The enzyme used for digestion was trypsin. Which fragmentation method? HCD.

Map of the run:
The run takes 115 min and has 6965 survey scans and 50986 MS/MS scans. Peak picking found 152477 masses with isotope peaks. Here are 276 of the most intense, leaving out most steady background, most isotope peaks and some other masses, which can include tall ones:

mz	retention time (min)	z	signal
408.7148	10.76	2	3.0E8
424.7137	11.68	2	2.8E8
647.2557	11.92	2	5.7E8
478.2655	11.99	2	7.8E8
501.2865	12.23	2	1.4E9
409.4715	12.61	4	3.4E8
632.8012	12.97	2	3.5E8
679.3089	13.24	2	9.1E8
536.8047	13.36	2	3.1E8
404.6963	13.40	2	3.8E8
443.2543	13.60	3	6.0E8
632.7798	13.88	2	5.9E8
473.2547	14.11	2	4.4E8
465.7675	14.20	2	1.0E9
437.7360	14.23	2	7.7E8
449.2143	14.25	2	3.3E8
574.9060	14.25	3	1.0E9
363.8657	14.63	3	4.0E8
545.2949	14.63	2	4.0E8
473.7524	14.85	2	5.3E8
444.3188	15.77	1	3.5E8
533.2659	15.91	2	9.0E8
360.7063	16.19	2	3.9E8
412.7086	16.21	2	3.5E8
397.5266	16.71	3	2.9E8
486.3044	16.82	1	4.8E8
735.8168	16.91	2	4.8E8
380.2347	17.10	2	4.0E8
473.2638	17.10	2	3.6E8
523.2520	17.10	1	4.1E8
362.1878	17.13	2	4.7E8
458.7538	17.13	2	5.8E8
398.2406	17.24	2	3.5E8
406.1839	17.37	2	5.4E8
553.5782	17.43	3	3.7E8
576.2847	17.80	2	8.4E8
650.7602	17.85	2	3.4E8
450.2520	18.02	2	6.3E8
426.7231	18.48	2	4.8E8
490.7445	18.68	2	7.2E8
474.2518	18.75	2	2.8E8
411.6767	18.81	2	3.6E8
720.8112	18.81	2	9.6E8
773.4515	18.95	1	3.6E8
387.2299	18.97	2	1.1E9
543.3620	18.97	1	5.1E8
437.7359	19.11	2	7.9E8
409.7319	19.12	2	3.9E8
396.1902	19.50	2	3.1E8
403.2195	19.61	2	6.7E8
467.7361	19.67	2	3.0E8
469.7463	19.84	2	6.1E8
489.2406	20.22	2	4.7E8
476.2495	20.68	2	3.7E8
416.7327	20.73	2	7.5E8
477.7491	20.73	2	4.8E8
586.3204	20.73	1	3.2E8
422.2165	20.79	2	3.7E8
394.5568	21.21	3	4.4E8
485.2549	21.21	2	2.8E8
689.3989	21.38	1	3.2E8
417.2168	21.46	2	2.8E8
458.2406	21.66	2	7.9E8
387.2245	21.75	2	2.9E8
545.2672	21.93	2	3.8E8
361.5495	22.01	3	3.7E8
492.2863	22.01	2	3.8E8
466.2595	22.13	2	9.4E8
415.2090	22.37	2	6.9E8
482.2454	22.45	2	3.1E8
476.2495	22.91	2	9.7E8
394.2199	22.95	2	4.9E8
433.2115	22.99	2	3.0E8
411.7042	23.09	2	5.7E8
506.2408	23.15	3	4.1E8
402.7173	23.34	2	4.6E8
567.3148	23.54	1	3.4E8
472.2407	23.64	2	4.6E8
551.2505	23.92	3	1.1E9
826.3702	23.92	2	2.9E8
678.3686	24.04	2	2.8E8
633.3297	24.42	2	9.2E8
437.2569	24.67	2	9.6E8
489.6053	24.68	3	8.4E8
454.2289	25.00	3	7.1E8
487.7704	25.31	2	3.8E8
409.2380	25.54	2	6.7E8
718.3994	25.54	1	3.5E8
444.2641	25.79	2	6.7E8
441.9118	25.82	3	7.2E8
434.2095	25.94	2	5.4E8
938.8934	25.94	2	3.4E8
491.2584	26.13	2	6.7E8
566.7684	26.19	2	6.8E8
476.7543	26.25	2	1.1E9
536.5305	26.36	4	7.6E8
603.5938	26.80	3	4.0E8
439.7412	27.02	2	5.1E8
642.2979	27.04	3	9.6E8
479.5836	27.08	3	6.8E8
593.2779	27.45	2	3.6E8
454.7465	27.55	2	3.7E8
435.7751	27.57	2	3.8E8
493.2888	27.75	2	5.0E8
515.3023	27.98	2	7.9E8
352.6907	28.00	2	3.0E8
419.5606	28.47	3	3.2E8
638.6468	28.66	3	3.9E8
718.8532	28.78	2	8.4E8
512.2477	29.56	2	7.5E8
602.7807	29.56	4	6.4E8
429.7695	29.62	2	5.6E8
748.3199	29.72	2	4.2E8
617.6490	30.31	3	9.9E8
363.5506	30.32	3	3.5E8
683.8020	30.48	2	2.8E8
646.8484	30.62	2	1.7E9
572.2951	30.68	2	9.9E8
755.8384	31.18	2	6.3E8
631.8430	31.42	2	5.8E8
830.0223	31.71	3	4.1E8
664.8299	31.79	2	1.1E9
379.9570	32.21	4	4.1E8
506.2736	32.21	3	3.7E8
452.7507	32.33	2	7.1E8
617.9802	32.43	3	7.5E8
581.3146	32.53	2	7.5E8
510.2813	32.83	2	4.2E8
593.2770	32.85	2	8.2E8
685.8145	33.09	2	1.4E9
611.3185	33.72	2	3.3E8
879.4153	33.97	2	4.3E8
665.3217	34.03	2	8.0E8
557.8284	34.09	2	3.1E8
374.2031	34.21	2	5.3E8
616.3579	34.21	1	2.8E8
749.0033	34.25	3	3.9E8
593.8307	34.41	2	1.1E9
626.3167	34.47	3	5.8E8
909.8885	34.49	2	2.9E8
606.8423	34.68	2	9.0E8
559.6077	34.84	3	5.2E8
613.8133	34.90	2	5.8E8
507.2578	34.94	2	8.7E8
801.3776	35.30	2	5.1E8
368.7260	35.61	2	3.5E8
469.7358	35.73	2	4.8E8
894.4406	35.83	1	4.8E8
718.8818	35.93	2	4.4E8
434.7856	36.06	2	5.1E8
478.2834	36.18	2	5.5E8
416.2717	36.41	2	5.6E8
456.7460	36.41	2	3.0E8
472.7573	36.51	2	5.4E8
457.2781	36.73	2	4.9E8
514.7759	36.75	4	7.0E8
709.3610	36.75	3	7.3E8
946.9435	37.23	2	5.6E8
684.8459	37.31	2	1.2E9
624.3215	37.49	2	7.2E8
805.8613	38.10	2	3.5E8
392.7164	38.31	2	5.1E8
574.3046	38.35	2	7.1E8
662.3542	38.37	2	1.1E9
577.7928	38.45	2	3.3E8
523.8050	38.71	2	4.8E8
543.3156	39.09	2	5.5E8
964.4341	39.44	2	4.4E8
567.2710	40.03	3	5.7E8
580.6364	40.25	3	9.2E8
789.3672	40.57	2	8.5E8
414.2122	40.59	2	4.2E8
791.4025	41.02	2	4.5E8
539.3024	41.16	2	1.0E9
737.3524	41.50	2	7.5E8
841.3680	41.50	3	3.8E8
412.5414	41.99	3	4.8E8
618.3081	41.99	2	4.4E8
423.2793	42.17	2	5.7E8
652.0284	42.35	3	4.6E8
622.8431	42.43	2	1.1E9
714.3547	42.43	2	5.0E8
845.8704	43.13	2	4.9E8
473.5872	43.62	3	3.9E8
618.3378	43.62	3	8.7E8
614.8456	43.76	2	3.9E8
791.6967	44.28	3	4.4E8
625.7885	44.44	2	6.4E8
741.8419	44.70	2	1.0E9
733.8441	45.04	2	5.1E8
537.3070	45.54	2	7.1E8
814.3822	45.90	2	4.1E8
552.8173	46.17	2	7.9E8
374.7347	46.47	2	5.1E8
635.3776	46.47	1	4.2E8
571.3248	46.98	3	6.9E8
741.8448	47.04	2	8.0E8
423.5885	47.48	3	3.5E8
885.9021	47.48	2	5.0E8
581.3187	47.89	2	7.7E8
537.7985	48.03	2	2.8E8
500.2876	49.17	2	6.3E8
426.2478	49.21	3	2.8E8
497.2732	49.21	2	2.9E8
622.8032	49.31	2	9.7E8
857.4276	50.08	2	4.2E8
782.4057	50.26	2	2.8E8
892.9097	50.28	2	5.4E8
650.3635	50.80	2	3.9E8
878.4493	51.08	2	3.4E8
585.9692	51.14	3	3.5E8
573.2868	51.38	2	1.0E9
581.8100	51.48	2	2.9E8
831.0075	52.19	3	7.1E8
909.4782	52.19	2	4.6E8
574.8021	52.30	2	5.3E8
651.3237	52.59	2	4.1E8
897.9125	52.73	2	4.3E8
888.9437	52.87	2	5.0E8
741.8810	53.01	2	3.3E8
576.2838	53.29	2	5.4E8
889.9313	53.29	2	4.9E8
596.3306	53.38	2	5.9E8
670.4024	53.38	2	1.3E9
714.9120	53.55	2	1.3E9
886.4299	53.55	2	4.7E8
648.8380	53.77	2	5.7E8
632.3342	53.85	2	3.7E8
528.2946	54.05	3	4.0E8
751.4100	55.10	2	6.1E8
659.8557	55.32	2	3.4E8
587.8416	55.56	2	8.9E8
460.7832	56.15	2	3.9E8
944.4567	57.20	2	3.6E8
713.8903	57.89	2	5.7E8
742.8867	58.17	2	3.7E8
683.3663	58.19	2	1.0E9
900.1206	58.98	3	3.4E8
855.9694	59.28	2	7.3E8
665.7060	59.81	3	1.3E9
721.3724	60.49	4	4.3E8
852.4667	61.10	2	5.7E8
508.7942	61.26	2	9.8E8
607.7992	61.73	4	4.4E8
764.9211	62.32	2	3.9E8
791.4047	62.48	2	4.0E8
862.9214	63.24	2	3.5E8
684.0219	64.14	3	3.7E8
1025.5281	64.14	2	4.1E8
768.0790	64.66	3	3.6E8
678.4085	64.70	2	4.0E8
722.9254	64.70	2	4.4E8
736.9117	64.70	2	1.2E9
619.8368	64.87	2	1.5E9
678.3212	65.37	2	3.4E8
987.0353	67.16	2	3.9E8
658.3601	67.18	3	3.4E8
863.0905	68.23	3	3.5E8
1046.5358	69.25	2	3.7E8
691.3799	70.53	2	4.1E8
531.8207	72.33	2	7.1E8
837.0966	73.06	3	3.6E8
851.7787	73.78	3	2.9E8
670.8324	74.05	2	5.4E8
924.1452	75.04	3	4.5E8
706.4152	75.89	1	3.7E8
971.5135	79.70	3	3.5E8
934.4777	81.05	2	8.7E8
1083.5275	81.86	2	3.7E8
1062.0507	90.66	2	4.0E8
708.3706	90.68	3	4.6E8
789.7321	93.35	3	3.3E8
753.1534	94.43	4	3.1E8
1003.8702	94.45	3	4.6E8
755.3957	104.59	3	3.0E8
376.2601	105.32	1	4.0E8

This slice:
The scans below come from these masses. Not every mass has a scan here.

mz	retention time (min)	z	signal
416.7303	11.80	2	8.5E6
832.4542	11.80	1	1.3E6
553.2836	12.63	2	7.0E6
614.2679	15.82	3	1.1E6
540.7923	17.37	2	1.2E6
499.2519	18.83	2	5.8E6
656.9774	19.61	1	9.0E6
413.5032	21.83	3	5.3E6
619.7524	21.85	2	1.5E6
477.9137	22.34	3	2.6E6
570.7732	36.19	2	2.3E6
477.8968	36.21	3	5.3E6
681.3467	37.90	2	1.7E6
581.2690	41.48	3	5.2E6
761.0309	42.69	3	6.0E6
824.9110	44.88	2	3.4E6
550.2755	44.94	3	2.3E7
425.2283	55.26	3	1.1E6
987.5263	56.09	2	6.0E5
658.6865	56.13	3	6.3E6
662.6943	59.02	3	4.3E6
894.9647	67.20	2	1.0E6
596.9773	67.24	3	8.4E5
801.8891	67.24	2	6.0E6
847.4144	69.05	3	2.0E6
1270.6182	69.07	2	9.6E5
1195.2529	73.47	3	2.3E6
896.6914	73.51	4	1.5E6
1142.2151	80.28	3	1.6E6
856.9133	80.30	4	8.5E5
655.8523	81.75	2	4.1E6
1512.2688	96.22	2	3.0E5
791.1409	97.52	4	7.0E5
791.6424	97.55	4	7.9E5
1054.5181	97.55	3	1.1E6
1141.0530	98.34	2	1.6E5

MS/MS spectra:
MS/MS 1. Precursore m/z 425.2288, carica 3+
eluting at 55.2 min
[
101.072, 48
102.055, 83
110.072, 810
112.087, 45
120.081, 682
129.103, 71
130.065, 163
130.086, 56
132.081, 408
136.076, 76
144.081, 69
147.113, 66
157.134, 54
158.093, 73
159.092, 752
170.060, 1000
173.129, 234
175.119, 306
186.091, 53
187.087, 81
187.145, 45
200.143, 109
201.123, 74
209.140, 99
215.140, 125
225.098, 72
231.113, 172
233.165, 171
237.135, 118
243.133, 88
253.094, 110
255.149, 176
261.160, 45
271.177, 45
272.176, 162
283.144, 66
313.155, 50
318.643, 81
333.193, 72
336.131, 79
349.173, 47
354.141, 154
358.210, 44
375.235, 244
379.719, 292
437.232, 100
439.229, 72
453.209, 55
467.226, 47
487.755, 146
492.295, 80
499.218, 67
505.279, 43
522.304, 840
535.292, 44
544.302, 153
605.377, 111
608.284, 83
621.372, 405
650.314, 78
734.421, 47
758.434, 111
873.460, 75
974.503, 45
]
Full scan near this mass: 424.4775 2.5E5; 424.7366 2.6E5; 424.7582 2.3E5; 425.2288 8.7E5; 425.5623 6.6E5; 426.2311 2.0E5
Potential peptides:
1. WLTDHVFSIR [99%]
Annotation: 175.12 y1, 375.24 y3, 522.30 y4, 621.37 y5, 758.43 y6, 379.72 y6++, 873.46 y7, 437.23 y7++, 974.50 y8, 487.76 y8++, 544.30 y9++, 158.09 y1-NH3, 271.18 y2-NH3, 358.21 y3-NH3, 505.28 y4-NH3, 535.29 y9-H2O++, 272.18 a2, 173.13 SI-CO internal, 187.15 LT-CO internal, 201.12 SI internal, 209.14 HV-CO internal, 215.14 LT internal, 225.10 DH-CO internal, 237.14 HV internal, 253.09 DH internal, 336.13 TDH-H2O internal, 354.14 TDH internal, 453.21 TDHV internal, 467.23 LTDH internal, 110.07 immonium H, 112.09 immonium R-NH3, 120.08 immonium F, 159.09 immonium W

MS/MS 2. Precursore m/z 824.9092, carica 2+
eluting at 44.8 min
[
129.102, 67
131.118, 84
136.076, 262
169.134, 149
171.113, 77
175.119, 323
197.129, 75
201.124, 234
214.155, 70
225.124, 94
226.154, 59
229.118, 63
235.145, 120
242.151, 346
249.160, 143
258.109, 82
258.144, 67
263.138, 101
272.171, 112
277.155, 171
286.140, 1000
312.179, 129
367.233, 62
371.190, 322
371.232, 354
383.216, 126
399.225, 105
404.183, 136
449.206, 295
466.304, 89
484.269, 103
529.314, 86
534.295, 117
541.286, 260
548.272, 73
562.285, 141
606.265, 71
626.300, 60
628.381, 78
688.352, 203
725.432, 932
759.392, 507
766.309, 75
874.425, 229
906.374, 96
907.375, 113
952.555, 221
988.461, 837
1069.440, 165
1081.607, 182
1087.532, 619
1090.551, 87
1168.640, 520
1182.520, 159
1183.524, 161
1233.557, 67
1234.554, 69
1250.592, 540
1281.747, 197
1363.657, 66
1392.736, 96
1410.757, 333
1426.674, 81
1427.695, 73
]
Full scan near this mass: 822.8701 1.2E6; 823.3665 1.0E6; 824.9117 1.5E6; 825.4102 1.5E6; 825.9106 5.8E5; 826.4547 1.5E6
Potential peptides:
1. LGDIYVNDAFGTAHR [99%]
Annotation: 175.12 y1, 312.18 y2, 383.22 y3, 484.27 y4, 541.29 y5, 688.35 y6, 759.39 y7, 874.43 y8, 988.46 y9, 1087.53 y10, 1250.59 y11, 171.11 b2, 286.14 b3, 399.23 b4, 562.29 b5, 371.19 y7-H2O++, 1233.56 y11-NH3, 258.14 a3, 371.23 a4, 534.30 a5, 201.12 DI-CO internal, 229.12 DI internal, 235.15 YV-CO internal, 249.16 IY-CO internal, 263.14 YV internal, 277.16 IY internal, 449.21 GDIY internal, 136.08 immonium Y, 1234.55 y11-NH3 iso1

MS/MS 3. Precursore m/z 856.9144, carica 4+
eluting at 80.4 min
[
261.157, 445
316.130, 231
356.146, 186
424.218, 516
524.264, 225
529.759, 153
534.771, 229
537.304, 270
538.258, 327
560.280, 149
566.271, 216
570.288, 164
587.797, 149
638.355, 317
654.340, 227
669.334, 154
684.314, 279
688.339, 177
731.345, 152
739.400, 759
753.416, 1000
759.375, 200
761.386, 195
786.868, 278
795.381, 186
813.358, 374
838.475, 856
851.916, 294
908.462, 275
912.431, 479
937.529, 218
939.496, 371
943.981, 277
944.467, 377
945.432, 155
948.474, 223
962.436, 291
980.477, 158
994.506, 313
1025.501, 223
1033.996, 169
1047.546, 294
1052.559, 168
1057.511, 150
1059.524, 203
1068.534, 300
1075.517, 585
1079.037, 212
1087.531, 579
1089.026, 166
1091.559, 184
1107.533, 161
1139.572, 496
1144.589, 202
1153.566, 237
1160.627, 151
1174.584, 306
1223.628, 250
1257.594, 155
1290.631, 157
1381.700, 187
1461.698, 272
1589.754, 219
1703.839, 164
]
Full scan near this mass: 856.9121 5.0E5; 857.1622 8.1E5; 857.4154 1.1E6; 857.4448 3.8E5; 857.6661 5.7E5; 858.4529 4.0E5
Potential peptides:
1. GQGVHSPPDSLVYDLEDSFGTGNDVVTTLYNK [90%]
Annotation: 261.16 y2, 424.22 y3, 537.30 y4, 638.36 y5, 739.40 y6, 838.48 y7, 937.53 y8, 1052.56 y9, 1223.63 y11, 1381.70 y13, 566.27 b6, 962.44 b10, 1075.52 b11, 538.26 b11++, 1174.58 b12, 587.80 b12++, 669.33 b13++, 654.34 y12-NH3++, 1057.51 b11-H2O, 529.76 b11-NH3++

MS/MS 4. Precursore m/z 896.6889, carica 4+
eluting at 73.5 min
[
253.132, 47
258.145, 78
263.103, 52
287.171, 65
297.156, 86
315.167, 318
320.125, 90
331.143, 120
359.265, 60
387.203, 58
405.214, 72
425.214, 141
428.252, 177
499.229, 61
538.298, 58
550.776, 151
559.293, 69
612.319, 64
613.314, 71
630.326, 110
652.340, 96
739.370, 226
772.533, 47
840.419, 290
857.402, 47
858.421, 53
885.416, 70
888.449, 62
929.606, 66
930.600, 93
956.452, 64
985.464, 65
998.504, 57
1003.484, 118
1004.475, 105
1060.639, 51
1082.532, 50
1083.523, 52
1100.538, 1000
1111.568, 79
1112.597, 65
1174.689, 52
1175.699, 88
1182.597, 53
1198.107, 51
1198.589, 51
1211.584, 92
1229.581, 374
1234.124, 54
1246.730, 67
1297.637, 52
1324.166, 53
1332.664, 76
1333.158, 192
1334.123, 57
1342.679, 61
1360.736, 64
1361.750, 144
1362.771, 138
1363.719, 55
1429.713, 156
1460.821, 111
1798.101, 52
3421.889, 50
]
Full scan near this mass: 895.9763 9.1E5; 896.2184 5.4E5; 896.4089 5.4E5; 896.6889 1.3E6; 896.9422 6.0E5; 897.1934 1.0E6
Potential peptides:
1. NSLLMAPMPTASTAQILGNNESIEPYTSNIYSR [90%]
Annotation: 425.21 y3, 538.30 y4, 652.34 y5, 739.37 y6, 840.42 y7, 1003.48 y8, 1100.54 y9, 550.78 y9++, 1229.58 y10, 1342.68 y11, 1429.71 y12, 315.17 b3, 428.25 b4, 559.29 b5, 630.33 b6, 858.42 b8, 985.46 y8-H2O, 1082.53 y9-H2O, 1083.52 y9-NH3, 1211.58 y10-H2O, 885.42 y15-NH3++, 297.16 b3-H2O, 612.32 b6-H2O, 1297.64 b13-H2O, 287.17 a3
Another precursor seems to contribute: GC(cam)IVDANMSALSLVIVK/2 at m/z 895.48, with 331.14 b3, 359.27 y3, 929.61 y9, 1060.64 y10, 1174.69 y11

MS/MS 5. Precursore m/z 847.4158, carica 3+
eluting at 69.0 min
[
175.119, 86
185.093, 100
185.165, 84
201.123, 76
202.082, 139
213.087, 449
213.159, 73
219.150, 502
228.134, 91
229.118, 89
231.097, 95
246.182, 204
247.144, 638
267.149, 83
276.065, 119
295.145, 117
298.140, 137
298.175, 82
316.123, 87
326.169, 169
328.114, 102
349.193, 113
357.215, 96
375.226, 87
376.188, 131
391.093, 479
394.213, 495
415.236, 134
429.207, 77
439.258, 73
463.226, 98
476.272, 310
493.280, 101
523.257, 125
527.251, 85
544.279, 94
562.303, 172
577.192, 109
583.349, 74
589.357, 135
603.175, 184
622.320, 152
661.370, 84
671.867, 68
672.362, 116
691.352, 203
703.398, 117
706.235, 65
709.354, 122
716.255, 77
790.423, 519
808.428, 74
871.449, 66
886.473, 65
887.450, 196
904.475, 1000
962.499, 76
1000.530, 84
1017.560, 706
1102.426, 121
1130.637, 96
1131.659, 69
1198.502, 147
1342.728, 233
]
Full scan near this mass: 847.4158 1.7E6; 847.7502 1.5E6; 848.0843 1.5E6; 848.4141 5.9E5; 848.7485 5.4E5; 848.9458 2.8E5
Potential peptides:
1. VFFVESVC(cam)DDPDIINSNITEVK [99%]
Annotation: 246.18 y2, 375.23 y3, 476.27 y4, 589.36 y5, 703.40 y6, 790.42 y7, 904.48 y8, 1017.56 y9, 1130.64 y10, 1342.73 y12, 671.87 y12++, 247.14 b2, 394.21 b3, 493.28 b4, 622.32 b5, 709.35 b6, 808.43 b7, 1198.50 b10, 357.22 y3-H2O, 886.47 y8-H2O, 887.45 y8-NH3, 1000.53 y9-NH3, 691.35 b6-H2O, 219.15 a2, 185.09 DP-CO internal, 201.12 VE-CO internal, 202.08 NS internal, 213.09 DP internal, 228.13 IN internal, 229.12 VE internal, 231.10 TE internal, 267.15 FF-CO internal, 276.07 C(cam)D internal, 295.15 FF internal, 316.12 NSN internal, 326.17 PDI internal, 328.11 DDP internal, 376.19 FVE internal, 391.09 C(cam)DD internal, 429.21 INSN internal, 439.26 PDII internal, 523.26 FFVE internal

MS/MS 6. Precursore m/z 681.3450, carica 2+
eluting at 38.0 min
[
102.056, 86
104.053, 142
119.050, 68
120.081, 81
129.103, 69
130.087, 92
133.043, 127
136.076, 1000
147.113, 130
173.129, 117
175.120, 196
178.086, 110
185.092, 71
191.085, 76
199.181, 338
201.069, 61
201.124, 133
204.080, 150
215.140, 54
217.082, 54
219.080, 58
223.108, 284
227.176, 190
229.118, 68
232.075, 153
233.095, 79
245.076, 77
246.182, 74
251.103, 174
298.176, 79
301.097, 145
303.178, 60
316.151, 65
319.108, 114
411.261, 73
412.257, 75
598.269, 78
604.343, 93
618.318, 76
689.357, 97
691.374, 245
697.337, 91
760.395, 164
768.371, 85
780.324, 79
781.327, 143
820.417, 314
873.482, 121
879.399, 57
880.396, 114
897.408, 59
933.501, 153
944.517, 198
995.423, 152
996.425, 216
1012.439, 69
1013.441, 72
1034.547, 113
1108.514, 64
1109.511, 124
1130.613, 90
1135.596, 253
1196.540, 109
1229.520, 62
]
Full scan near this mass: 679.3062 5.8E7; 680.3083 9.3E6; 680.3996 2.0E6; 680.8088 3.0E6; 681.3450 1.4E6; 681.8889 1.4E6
Potential peptides:
1. C(cam)ASVALAAGLSADR [99%]
Annotation: 175.12 y1, 618.32 y6, 689.36 y7, 760.40 y8, 873.48 y9, 944.52 y10, 1130.61 y12, 232.08 b2, 319.11 b3, 301.10 b3-H2O, 133.04 a1, 204.08 a2

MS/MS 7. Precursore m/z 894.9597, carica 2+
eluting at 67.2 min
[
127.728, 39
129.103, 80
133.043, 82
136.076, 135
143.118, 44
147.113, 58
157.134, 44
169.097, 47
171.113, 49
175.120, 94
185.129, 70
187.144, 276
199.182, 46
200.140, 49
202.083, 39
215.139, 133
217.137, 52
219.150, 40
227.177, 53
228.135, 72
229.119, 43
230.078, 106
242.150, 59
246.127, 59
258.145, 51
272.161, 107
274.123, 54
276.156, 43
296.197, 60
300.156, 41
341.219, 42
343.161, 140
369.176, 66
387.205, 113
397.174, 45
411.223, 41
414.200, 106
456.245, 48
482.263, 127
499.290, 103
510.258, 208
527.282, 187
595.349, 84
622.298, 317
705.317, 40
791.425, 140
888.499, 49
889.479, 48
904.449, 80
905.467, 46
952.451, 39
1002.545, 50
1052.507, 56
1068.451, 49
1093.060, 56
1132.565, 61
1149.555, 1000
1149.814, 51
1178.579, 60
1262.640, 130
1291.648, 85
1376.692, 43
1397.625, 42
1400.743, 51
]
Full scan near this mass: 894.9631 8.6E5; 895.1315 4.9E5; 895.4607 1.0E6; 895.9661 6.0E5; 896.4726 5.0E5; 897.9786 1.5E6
Potential peptides:
1. ALDNLLPTTIDGFNER [99%]
Annotation: 175.12 y1, 622.30 y5, 1052.51 y9, 1149.56 y10, 1262.64 y11, 185.13 b2, 300.16 b3, 414.20 b4, 527.28 b5, 397.17 b4-NH3, 510.26 b5-NH3, 157.13 a2, 272.16 a3, 499.29 a5, 187.14 TI-CO internal, 199.18 LL-CO internal, 200.14 NL-CO internal, 202.08 DN-CO internal, 215.14 TI internal, 227.18 LL internal, 228.14 NL internal, 229.12 LD internal, 230.08 DN internal, 341.22 NLL internal, 343.16 LDN internal, 456.25 LDNL internal

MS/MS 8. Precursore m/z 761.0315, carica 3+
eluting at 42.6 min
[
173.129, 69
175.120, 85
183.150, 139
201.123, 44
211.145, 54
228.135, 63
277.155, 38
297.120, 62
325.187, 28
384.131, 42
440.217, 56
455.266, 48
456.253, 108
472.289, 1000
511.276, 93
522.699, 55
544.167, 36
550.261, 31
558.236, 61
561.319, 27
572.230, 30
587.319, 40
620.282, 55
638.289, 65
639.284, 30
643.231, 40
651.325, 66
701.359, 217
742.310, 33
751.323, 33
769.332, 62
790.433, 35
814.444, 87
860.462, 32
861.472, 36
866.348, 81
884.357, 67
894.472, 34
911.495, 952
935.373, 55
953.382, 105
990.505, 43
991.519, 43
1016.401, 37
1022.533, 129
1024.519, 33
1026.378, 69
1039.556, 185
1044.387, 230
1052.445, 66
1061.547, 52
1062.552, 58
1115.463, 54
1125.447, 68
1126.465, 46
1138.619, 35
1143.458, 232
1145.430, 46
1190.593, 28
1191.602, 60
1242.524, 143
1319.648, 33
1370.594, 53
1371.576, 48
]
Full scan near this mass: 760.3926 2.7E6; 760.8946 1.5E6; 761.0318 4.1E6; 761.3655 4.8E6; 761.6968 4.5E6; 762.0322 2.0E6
Potential peptides:
1. EGQSVHMDC(cam)VVQPINDPSLR [99%]
Annotation: 175.12 y1, 472.29 y4, 587.32 y5, 701.36 y6, 814.44 y7, 911.50 y8, 456.25 y8++, 1039.56 y9, 1138.62 y10, 638.29 b6, 769.33 b7, 884.36 b8, 1044.39 b9, 522.70 b9++, 1143.46 b10, 572.23 b10++, 1242.52 b11, 1370.59 b12, 455.27 y4-NH3, 228.14 y4-NH3++, 894.47 y8-NH3, 1022.53 y9-NH3, 511.28 y9-H2O++, 297.12 b3-H2O, 620.28 b6-H2O, 751.32 b7-H2O, 866.35 b8-H2O, 1026.38 b9-H2O, 1125.45 b10-H2O, 1016.40 a9, 1115.46 a10, 173.13 SL-CO internal, 183.15 PI-CO internal, 201.12 SL internal, 211.15 PI internal, 325.19 VQP internal, 440.22 PIND internal, 544.17 HMDC(cam) internal

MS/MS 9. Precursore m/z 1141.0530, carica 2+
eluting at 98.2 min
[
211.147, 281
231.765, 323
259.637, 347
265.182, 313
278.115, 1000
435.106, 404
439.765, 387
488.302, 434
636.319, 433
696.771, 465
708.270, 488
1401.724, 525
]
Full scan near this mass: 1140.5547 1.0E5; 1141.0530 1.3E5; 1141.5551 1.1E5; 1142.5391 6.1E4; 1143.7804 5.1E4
Potential peptides:
1. YNFDGPNAFDFDLLYEVLK at M+1 [60%]
Annotation: 488.30 y4, 1401.72 y11, 278.12 b2

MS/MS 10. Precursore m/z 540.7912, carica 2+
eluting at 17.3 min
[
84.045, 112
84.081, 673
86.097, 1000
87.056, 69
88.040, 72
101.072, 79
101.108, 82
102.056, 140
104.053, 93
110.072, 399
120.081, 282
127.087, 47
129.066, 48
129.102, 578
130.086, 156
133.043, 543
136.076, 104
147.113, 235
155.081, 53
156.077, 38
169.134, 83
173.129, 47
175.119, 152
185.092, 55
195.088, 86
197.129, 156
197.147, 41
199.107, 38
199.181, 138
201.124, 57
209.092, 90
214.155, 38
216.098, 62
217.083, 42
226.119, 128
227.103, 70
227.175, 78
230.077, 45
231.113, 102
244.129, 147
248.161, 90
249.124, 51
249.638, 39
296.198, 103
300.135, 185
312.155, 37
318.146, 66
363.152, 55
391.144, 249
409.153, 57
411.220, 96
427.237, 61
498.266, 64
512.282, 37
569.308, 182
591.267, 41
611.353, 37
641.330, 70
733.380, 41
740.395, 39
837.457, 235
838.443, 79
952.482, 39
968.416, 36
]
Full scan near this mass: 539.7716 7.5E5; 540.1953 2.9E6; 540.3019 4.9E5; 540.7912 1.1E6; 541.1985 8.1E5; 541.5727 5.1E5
Potential peptides:
1. KDPVVMYTK [99%]
Annotation: 147.11 y1, 248.16 y2, 411.22 y3, 641.33 y5, 740.40 y6, 837.46 y7, 952.48 y8, 244.13 b2, 129.10 y1-H2O, 130.09 y1-NH3, 226.12 b2-H2O, 227.10 b2-NH3, 101.11 a1, 84.08 immonium K-NH3, 88.04 immonium D, 104.05 immonium M, 136.08 immonium Y

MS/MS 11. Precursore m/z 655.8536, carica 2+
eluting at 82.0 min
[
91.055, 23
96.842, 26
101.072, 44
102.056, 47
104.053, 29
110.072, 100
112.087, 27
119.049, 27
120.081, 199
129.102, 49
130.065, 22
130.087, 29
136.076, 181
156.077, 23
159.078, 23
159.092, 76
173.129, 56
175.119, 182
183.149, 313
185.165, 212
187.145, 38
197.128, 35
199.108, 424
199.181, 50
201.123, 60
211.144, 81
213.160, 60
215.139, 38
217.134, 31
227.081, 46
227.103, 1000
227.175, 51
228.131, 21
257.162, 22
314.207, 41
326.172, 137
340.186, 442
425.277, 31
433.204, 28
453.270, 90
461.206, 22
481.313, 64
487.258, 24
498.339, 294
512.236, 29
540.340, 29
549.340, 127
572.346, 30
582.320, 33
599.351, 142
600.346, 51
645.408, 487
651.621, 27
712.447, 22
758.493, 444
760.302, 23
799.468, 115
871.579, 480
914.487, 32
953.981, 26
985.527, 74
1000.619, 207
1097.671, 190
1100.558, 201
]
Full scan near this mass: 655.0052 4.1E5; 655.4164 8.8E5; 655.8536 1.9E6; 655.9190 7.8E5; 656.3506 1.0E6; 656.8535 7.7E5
Potential peptides:
1. PIDADSIPEVVR [99%]
Annotation: 175.12 y1, 599.35 y5, 799.47 y7, 914.49 y8, 985.53 y9, 1100.56 y10, 211.14 b2, 326.17 b3, 512.24 b5, 257.16 y2-NH3, 582.32 y5-NH3, 183.15 a2, 102.06 immonium E, 112.09 immonium R-NH3

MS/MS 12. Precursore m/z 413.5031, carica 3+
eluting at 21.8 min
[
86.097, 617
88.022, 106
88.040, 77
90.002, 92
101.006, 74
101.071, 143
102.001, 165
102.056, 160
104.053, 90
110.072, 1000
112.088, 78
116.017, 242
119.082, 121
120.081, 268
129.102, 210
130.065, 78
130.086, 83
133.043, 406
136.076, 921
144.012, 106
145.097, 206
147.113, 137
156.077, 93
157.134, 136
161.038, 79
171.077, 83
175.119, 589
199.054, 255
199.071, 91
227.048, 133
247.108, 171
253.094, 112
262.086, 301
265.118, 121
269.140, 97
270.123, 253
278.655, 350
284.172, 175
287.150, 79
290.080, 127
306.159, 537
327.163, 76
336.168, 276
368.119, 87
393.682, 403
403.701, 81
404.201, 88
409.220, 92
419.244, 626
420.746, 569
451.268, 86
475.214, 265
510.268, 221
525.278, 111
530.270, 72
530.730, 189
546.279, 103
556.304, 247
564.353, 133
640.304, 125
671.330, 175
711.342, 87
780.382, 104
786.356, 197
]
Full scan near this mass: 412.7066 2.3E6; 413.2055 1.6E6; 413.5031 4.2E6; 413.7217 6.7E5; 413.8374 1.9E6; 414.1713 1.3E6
Potential peptides:
1. C(cam)EYDDHIMR [99%]
Annotation: 175.12 y1, 306.16 y2, 419.24 y3, 556.30 y4, 278.66 y4++, 671.33 y5, 336.17 y5++, 786.36 y6, 393.68 y6++, 475.21 y7++, 290.08 b2, 327.16 y5-H2O++, 530.73 y8-H2O++, 133.04 a1, 262.09 a2, 253.09 DH internal, 368.12 DDH internal, 86.10 immonium L/I, 88.04 immonium D, 102.06 immonium E, 104.05 immonium M, 110.07 immonium H, 112.09 immonium R-NH3, 136.08 immonium Y

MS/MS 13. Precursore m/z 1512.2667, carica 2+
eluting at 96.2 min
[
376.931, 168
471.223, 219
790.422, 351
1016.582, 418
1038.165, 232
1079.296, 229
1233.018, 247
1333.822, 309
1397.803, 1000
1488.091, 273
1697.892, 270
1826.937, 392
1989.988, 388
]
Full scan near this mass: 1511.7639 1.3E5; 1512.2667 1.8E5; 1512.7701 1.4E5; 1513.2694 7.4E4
Potential peptides:
1. SELFQTVDLYEGQDPNAVLIC(cam)LASLAR at M+1 [60%]
Annotation: 790.42 y7, 1016.58 y9, 1397.80 y13, 1697.89 y16, 1826.94 y17, 1989.99 y18

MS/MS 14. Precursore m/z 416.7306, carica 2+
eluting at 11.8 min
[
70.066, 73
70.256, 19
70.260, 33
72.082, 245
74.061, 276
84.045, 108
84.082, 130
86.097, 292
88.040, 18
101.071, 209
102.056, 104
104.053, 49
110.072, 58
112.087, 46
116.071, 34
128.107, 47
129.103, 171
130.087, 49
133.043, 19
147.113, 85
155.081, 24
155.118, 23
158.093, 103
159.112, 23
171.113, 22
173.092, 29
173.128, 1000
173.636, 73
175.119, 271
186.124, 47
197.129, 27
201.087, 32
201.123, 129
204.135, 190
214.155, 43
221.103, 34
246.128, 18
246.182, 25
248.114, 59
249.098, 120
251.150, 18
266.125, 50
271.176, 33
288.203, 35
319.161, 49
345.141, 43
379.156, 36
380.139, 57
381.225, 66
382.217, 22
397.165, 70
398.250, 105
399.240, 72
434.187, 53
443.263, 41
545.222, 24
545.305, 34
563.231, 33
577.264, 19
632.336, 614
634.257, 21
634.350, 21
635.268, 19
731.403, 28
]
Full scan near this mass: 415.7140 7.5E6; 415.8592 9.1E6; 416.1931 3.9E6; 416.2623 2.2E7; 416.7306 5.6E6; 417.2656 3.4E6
Potential peptides:
1. TVSEQLR [98%]
Annotation: 175.12 y1, 288.20 y2, 545.31 y4, 632.34 y5, 731.40 y6, 201.12 b2, 158.09 y1-NH3, 271.18 y2-NH3, 398.25 y3-H2O, 399.24 y3-NH3, 74.06 a1, 173.13 a2, 345.14 SEQ internal, 72.08 immonium V, 84.05 immonium E-H2O, 86.10 immonium L/I, 101.07 immonium Q, 102.06 immonium E, 112.09 immonium R-NH3
Another precursor seems to contribute: QHMLTAEDDGK/3 at m/z 415.52, with 147.11 y1, 204.14 y2, 266.13 b2, 319.16 y3, 397.17 b3, 434.19 y4, 563.23 y5

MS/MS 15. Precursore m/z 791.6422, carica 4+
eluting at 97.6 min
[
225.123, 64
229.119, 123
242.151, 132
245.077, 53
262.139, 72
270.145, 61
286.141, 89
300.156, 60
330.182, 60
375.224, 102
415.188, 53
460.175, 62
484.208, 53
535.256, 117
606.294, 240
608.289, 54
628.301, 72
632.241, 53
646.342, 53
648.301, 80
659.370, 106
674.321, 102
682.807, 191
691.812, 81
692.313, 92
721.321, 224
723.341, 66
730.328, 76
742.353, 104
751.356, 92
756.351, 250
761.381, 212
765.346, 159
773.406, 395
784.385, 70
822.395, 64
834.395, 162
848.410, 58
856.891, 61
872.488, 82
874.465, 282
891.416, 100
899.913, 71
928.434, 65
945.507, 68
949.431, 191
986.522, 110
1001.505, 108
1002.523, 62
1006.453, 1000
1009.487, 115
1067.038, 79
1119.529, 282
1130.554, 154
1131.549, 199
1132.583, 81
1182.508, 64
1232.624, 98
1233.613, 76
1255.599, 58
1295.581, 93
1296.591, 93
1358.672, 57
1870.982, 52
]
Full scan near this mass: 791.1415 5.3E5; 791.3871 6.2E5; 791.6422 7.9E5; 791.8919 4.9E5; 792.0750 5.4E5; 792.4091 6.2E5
Potential peptides:
1. LADDSAAAESHNISFLSSLLLGDIDAC(cam)LDK at M+2 [99%]
Annotation: 262.14 y2, 375.22 y3, 535.26 y4, 606.29 y5, 721.32 y6, 834.40 y7, 949.43 y8, 1006.45 y9, 1119.53 y10, 1232.62 y11, 773.41 y21+++, 300.16 b3, 415.19 b4, 1182.51 b12, 1295.58 b13, 648.30 b13++, 691.81 b14++, 765.35 b15++, 608.29 y11-NH3++, 484.21 b5-H2O, 682.81 b14-H2O++, 756.35 b15-H2O++, 856.89 b17-NH3++, 899.91 b18-H2O++, 229.12 DI internal, 286.14 LGD internal, 692.31 b14++ iso1, 1296.59 b13 iso1

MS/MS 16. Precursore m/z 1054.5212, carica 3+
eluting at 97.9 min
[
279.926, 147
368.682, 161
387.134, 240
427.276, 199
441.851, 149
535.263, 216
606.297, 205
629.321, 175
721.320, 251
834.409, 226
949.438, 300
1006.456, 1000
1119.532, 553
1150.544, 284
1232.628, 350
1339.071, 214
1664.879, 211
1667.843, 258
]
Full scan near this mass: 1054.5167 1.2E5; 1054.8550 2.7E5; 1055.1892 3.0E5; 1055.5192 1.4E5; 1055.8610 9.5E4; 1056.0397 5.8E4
Potential peptides:
1. LADDSAAAESHNISFLSSLLLGDIDAC(cam)LDK [90%]
Annotation: 535.26 y4, 606.30 y5, 721.32 y6, 834.41 y7, 949.44 y8, 1006.46 y9, 1119.53 y10, 1232.63 y11

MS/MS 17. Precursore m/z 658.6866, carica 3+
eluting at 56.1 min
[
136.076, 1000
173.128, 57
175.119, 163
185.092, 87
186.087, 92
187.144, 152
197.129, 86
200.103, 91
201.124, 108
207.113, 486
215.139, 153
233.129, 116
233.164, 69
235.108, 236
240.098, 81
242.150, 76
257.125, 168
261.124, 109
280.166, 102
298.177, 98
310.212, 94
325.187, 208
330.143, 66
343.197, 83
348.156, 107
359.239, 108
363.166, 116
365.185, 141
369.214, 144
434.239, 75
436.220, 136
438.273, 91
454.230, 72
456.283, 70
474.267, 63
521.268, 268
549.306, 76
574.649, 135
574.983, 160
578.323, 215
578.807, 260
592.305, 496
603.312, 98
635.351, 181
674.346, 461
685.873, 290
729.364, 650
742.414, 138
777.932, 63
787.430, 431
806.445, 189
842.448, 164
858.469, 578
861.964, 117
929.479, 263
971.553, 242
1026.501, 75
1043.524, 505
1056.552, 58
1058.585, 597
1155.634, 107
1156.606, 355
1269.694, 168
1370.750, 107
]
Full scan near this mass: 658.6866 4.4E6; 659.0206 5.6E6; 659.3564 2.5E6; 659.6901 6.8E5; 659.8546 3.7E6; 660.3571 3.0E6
Potential peptides:
1. YAQGALTLLNSLHASGTTR [99%]
Annotation: 175.12 y1, 434.24 y4, 521.27 y5, 592.31 y6, 729.36 y7, 365.19 y7++, 842.45 y8, 929.48 y9, 1043.52 y10, 1156.61 y11, 578.81 y11++, 1269.69 y12, 635.35 y12++, 1370.75 y13, 685.87 y13++, 742.41 y14++, 777.93 y15++, 806.45 y16++, 235.11 b2, 363.17 b3, 1026.50 y10-NH3, 861.96 y17-NH3++, 207.11 a2, 173.13 SL-CO internal, 186.09 QG internal, 187.14 LT-CO internal, 197.13 LT-H2O internal, 200.10 AQ internal, 201.12 SL internal, 215.14 LT internal, 242.15 GAL internal, 257.13 AQG internal, 343.20 GALT internal, 136.08 immonium Y

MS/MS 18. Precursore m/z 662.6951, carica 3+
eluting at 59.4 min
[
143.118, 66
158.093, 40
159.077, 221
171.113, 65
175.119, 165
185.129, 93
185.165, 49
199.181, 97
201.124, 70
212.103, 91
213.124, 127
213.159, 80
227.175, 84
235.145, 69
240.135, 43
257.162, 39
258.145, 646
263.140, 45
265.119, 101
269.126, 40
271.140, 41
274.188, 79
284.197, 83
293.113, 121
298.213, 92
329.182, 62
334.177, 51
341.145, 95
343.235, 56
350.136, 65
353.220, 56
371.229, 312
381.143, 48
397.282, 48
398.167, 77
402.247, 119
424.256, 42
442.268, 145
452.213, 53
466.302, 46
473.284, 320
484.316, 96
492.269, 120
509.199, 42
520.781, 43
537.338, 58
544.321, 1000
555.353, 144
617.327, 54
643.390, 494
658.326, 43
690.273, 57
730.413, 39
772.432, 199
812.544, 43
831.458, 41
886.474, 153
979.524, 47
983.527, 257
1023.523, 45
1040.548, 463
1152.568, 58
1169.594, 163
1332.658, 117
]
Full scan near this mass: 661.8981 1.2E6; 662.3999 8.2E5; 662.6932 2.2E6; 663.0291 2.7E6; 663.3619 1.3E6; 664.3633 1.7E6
Potential peptides:
1. SAVLIAVYEGPNEVAAQVR [99%]
Annotation: 175.12 y1, 274.19 y2, 402.25 y3, 473.28 y4, 544.32 y5, 643.39 y6, 772.43 y7, 886.47 y8, 983.53 y9, 492.27 y9++, 1040.55 y10, 520.78 y10++, 1169.59 y11, 1332.66 y12, 159.08 b2, 258.15 b3, 371.23 b4, 484.32 b5, 555.35 b6, 158.09 y1-NH3, 257.16 y2-NH3, 1023.52 y10-NH3, 1152.57 y11-NH3, 240.14 b3-H2O, 353.22 b4-H2O, 466.30 b5-H2O, 537.34 b6-H2O, 343.24 a4, 143.12 AV-CO internal, 171.11 AV internal, 185.13 IA internal, 185.17 VL-CO internal, 199.18 LI-CO internal, 212.10 PN internal, 213.16 VL internal, 227.18 LI internal, 235.15 VY-CO internal, 263.14 VY internal, 265.12 YE-CO internal, 269.13 GPN internal, 271.14 AAQ internal, 284.20 AVL internal, 293.11 YE internal, 298.21 LIA internal, 334.18 AVY internal, 341.15 PNE internal, 350.14 YEG internal, 397.28 AVLI internal, 398.17 EGPN internal

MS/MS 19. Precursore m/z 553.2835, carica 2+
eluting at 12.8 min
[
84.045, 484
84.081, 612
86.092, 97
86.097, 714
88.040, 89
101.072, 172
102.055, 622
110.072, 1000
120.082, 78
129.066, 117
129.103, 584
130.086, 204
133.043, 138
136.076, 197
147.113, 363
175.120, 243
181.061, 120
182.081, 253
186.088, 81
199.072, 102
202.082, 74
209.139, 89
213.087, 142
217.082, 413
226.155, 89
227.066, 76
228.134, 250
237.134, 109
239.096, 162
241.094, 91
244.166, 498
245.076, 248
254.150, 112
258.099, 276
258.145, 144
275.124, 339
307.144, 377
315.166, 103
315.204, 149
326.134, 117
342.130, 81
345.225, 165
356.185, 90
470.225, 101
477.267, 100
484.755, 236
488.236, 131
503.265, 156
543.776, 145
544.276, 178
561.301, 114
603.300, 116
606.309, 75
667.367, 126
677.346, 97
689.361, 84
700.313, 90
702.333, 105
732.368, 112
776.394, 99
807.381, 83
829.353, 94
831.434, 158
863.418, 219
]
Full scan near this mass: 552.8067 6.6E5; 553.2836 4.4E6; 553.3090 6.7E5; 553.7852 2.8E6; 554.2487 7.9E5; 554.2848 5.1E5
Potential peptides:
1. HHVQTPVC(cam)K [99%]
Annotation: 147.11 y1, 307.14 y2, 503.27 y4, 732.37 y6, 831.43 y7, 484.76 y8++, 275.12 b2, 603.30 b5, 129.10 y1-H2O, 130.09 y1-NH3, 356.19 b3-H2O, 544.28 prec-H2O++, 84.05 immonium Q-NH3, 84.08 immonium K-NH3, 101.07 immonium Q, 110.07 immonium H, 133.04 immonium C(cam)

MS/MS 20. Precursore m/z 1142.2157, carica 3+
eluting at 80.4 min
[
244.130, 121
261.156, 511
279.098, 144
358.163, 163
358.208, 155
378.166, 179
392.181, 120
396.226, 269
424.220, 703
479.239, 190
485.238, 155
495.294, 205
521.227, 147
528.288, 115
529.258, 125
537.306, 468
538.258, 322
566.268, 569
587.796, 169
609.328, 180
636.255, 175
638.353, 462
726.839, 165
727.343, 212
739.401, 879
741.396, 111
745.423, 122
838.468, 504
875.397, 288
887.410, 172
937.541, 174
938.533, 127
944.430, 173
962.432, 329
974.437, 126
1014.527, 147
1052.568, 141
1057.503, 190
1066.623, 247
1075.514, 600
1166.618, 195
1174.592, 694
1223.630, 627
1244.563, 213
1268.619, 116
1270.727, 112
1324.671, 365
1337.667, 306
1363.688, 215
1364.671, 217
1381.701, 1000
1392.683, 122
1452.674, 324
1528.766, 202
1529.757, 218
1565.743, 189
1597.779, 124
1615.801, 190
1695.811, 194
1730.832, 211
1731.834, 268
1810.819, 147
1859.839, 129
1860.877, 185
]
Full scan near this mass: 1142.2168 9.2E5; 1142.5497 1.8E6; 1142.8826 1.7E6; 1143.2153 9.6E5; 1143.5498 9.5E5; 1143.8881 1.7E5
The same neutral mass as scan 3, in a different charge state and at about the same time. Shared peaks include that scan's y4, y5, y6, y7, y8, y9, y11 and y13.
Potential peptides:
1. GQGVHSPPDSLVYDLEDSFGTGNDVVTTLYNK [99%]
Annotation: 261.16 y2, 424.22 y3, 537.31 y4, 638.35 y5, 739.40 y6, 838.47 y7, 937.54 y8, 1052.57 y9, 1166.62 y10, 1223.63 y11, 1324.67 y12, 1381.70 y13, 1528.77 y14, 1615.80 y15, 1730.83 y16, 1859.84 y17, 479.24 b5, 566.27 b6, 875.40 b9, 962.43 b10, 1075.51 b11, 538.26 b11++, 1174.59 b12, 587.80 b12++, 1337.67 b13, 1452.67 b14, 726.84 b14++, 1565.74 b15, 1244.56 b24++, 244.13 y2-NH3, 1363.69 y13-H2O, 1364.67 y13-NH3, 1597.78 y15-H2O, 944.43 b10-H2O, 1057.50 b11-H2O, 529.26 b11-H2O++, 279.10 YD internal, 358.16 DLE internal, 378.17 VYD internal, 392.18 YDL internal, 521.23 YDLE internal, 609.33 PPDSLV internal, 727.34 b14++ iso1, 1529.76 y14 iso1, 1731.83 y16 iso1

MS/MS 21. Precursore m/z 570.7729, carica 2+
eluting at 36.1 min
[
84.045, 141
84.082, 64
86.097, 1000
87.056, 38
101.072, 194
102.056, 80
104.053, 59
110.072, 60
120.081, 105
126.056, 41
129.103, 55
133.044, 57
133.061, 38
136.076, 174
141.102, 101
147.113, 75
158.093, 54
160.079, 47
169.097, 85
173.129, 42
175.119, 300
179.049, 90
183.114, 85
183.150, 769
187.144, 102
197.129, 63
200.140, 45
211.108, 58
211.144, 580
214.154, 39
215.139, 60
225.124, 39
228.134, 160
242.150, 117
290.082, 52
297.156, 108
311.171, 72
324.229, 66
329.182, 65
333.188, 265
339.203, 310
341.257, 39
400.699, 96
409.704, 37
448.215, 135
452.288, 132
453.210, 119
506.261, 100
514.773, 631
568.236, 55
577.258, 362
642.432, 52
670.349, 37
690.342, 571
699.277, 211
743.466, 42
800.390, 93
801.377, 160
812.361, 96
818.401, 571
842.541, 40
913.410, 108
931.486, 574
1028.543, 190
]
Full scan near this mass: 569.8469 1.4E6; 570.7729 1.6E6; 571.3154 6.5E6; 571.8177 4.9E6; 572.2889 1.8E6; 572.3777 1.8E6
Potential peptides:
1. LNTIMDYDR [99%]
Annotation: 175.12 y1, 453.21 y3, 568.24 y4, 699.28 y5, 812.36 y6, 913.41 y7, 228.13 b2, 329.18 b3, 158.09 y1-NH3, 211.11 b2-NH3, 311.17 b3-H2O, 200.14 a2, 86.10 immonium L/I, 87.06 immonium N, 104.05 immonium M, 136.08 immonium Y
Another precursor seems to contribute: LPLQIEDASR/2 at m/z 571.32, with 211.14 b2, 324.23 b3, 333.19 y3, 448.22 y4, 452.29 b4, 577.26 y5, 690.34 y6, 818.40 y7, 931.49 y8, 1028.54 y9

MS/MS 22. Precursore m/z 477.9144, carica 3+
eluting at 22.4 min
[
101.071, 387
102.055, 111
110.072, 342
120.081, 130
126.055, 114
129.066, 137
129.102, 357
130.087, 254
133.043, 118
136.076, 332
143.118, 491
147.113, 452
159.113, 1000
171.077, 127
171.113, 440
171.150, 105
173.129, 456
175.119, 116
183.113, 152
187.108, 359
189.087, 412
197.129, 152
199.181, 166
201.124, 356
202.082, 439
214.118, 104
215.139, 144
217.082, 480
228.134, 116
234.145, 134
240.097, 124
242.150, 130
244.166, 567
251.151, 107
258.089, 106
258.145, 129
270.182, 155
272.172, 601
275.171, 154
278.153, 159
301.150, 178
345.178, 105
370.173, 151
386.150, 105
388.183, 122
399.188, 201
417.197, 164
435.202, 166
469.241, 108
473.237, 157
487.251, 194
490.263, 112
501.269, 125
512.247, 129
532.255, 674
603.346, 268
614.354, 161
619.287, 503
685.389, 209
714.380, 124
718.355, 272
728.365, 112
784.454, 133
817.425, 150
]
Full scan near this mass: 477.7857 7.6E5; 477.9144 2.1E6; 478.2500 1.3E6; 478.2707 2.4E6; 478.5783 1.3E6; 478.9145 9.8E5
Potential peptides:
1. SVSNVQVVSPC(cam)QK [99%]
Annotation: 147.11 y1, 275.17 y2, 435.20 y3, 532.26 y4, 619.29 y5, 718.36 y6, 817.43 y7, 187.11 b2, 388.18 b4, 487.25 b5, 714.38 b7, 129.10 y1-H2O, 130.09 y1-NH3, 258.15 y2-NH3, 370.17 b4-H2O, 469.24 b5-H2O, 159.11 a2, 301.15 VSN internal, 386.15 PC(cam)Q internal, 101.07 immonium Q, 133.04 immonium C(cam)

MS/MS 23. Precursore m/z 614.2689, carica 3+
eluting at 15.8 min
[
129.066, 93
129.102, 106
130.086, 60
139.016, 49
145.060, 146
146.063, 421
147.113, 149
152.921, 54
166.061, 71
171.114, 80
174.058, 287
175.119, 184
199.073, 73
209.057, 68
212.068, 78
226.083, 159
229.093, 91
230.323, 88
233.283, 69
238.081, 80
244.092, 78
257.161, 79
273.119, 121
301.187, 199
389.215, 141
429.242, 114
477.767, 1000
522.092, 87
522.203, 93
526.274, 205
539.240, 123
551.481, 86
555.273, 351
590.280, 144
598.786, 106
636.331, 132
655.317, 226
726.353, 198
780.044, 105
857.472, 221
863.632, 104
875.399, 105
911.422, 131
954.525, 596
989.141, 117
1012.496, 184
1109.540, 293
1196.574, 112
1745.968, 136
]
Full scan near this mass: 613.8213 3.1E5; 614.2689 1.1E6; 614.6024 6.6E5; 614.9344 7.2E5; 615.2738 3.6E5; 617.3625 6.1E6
Potential peptides:
1. (ac)-MENNNSPTNAAEHNQK [99%]
Annotation: 147.11 y1, 389.22 y3, 526.27 y4, 655.32 y5, 726.35 y6, 1109.54 y10, 555.27 y10++, 1196.57 y11, 598.79 y11++, 174.06 b1, 129.10 y1-H2O, 130.09 y1-NH3, 257.16 y2-H2O, 590.28 y11-NH3++, 146.06 a1

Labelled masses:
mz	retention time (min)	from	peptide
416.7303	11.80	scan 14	TVSEQLR
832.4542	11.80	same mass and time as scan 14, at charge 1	TVSEQLR
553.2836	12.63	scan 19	HHVQTPVC(cam)K
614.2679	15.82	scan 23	(ac)-MENNNSPTNAAEHNQK
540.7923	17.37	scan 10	KDPVVMYTK
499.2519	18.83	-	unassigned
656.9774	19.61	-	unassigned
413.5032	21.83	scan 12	C(cam)EYDDHIMR
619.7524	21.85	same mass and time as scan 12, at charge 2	C(cam)EYDDHIMR
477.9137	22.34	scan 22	SVSNVQVVSPC(cam)QK
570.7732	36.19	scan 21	LNTIMDYDR
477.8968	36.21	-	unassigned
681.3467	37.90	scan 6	C(cam)ASVALAAGLSADR
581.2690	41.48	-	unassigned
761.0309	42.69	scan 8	EGQSVHMDC(cam)VVQPINDPSLR
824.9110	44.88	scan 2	LGDIYVNDAFGTAHR
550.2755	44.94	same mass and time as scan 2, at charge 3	LGDIYVNDAFGTAHR
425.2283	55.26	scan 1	WLTDHVFSIR
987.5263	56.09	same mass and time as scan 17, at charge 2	YAQGALTLLNSLHASGTTR
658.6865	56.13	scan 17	YAQGALTLLNSLHASGTTR
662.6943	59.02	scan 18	SAVLIAVYEGPNEVAAQVR
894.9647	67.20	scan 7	ALDNLLPTTIDGFNER
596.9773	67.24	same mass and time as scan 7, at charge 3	ALDNLLPTTIDGFNER
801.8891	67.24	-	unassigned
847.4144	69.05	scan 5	VFFVESVC(cam)DDPDIINSNITEVK
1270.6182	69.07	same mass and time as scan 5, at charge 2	VFFVESVC(cam)DDPDIINSNITEVK
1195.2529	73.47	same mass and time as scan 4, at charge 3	NSLLMAPMPTASTAQILGNNESIEPYTSNIYSR
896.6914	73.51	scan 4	NSLLMAPMPTASTAQILGNNESIEPYTSNIYSR
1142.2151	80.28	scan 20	GQGVHSPPDSLVYDLEDSFGTGNDVVTTLYNK
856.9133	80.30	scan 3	GQGVHSPPDSLVYDLEDSFGTGNDVVTTLYNK
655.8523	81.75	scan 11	PIDADSIPEVVR
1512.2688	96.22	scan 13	SELFQTVDLYEGQDPNAVLIC(cam)LASLAR at M+1 (uncertain)
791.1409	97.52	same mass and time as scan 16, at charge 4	LADDSAAAESHNISFLSSLLLGDIDAC(cam)LDK
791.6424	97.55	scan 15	LADDSAAAESHNISFLSSLLLGDIDAC(cam)LDK at M+2
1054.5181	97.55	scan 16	LADDSAAAESHNISFLSSLLLGDIDAC(cam)LDK
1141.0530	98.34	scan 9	YNFDGPNAFDFDLLYEVLK at M+1 (uncertain)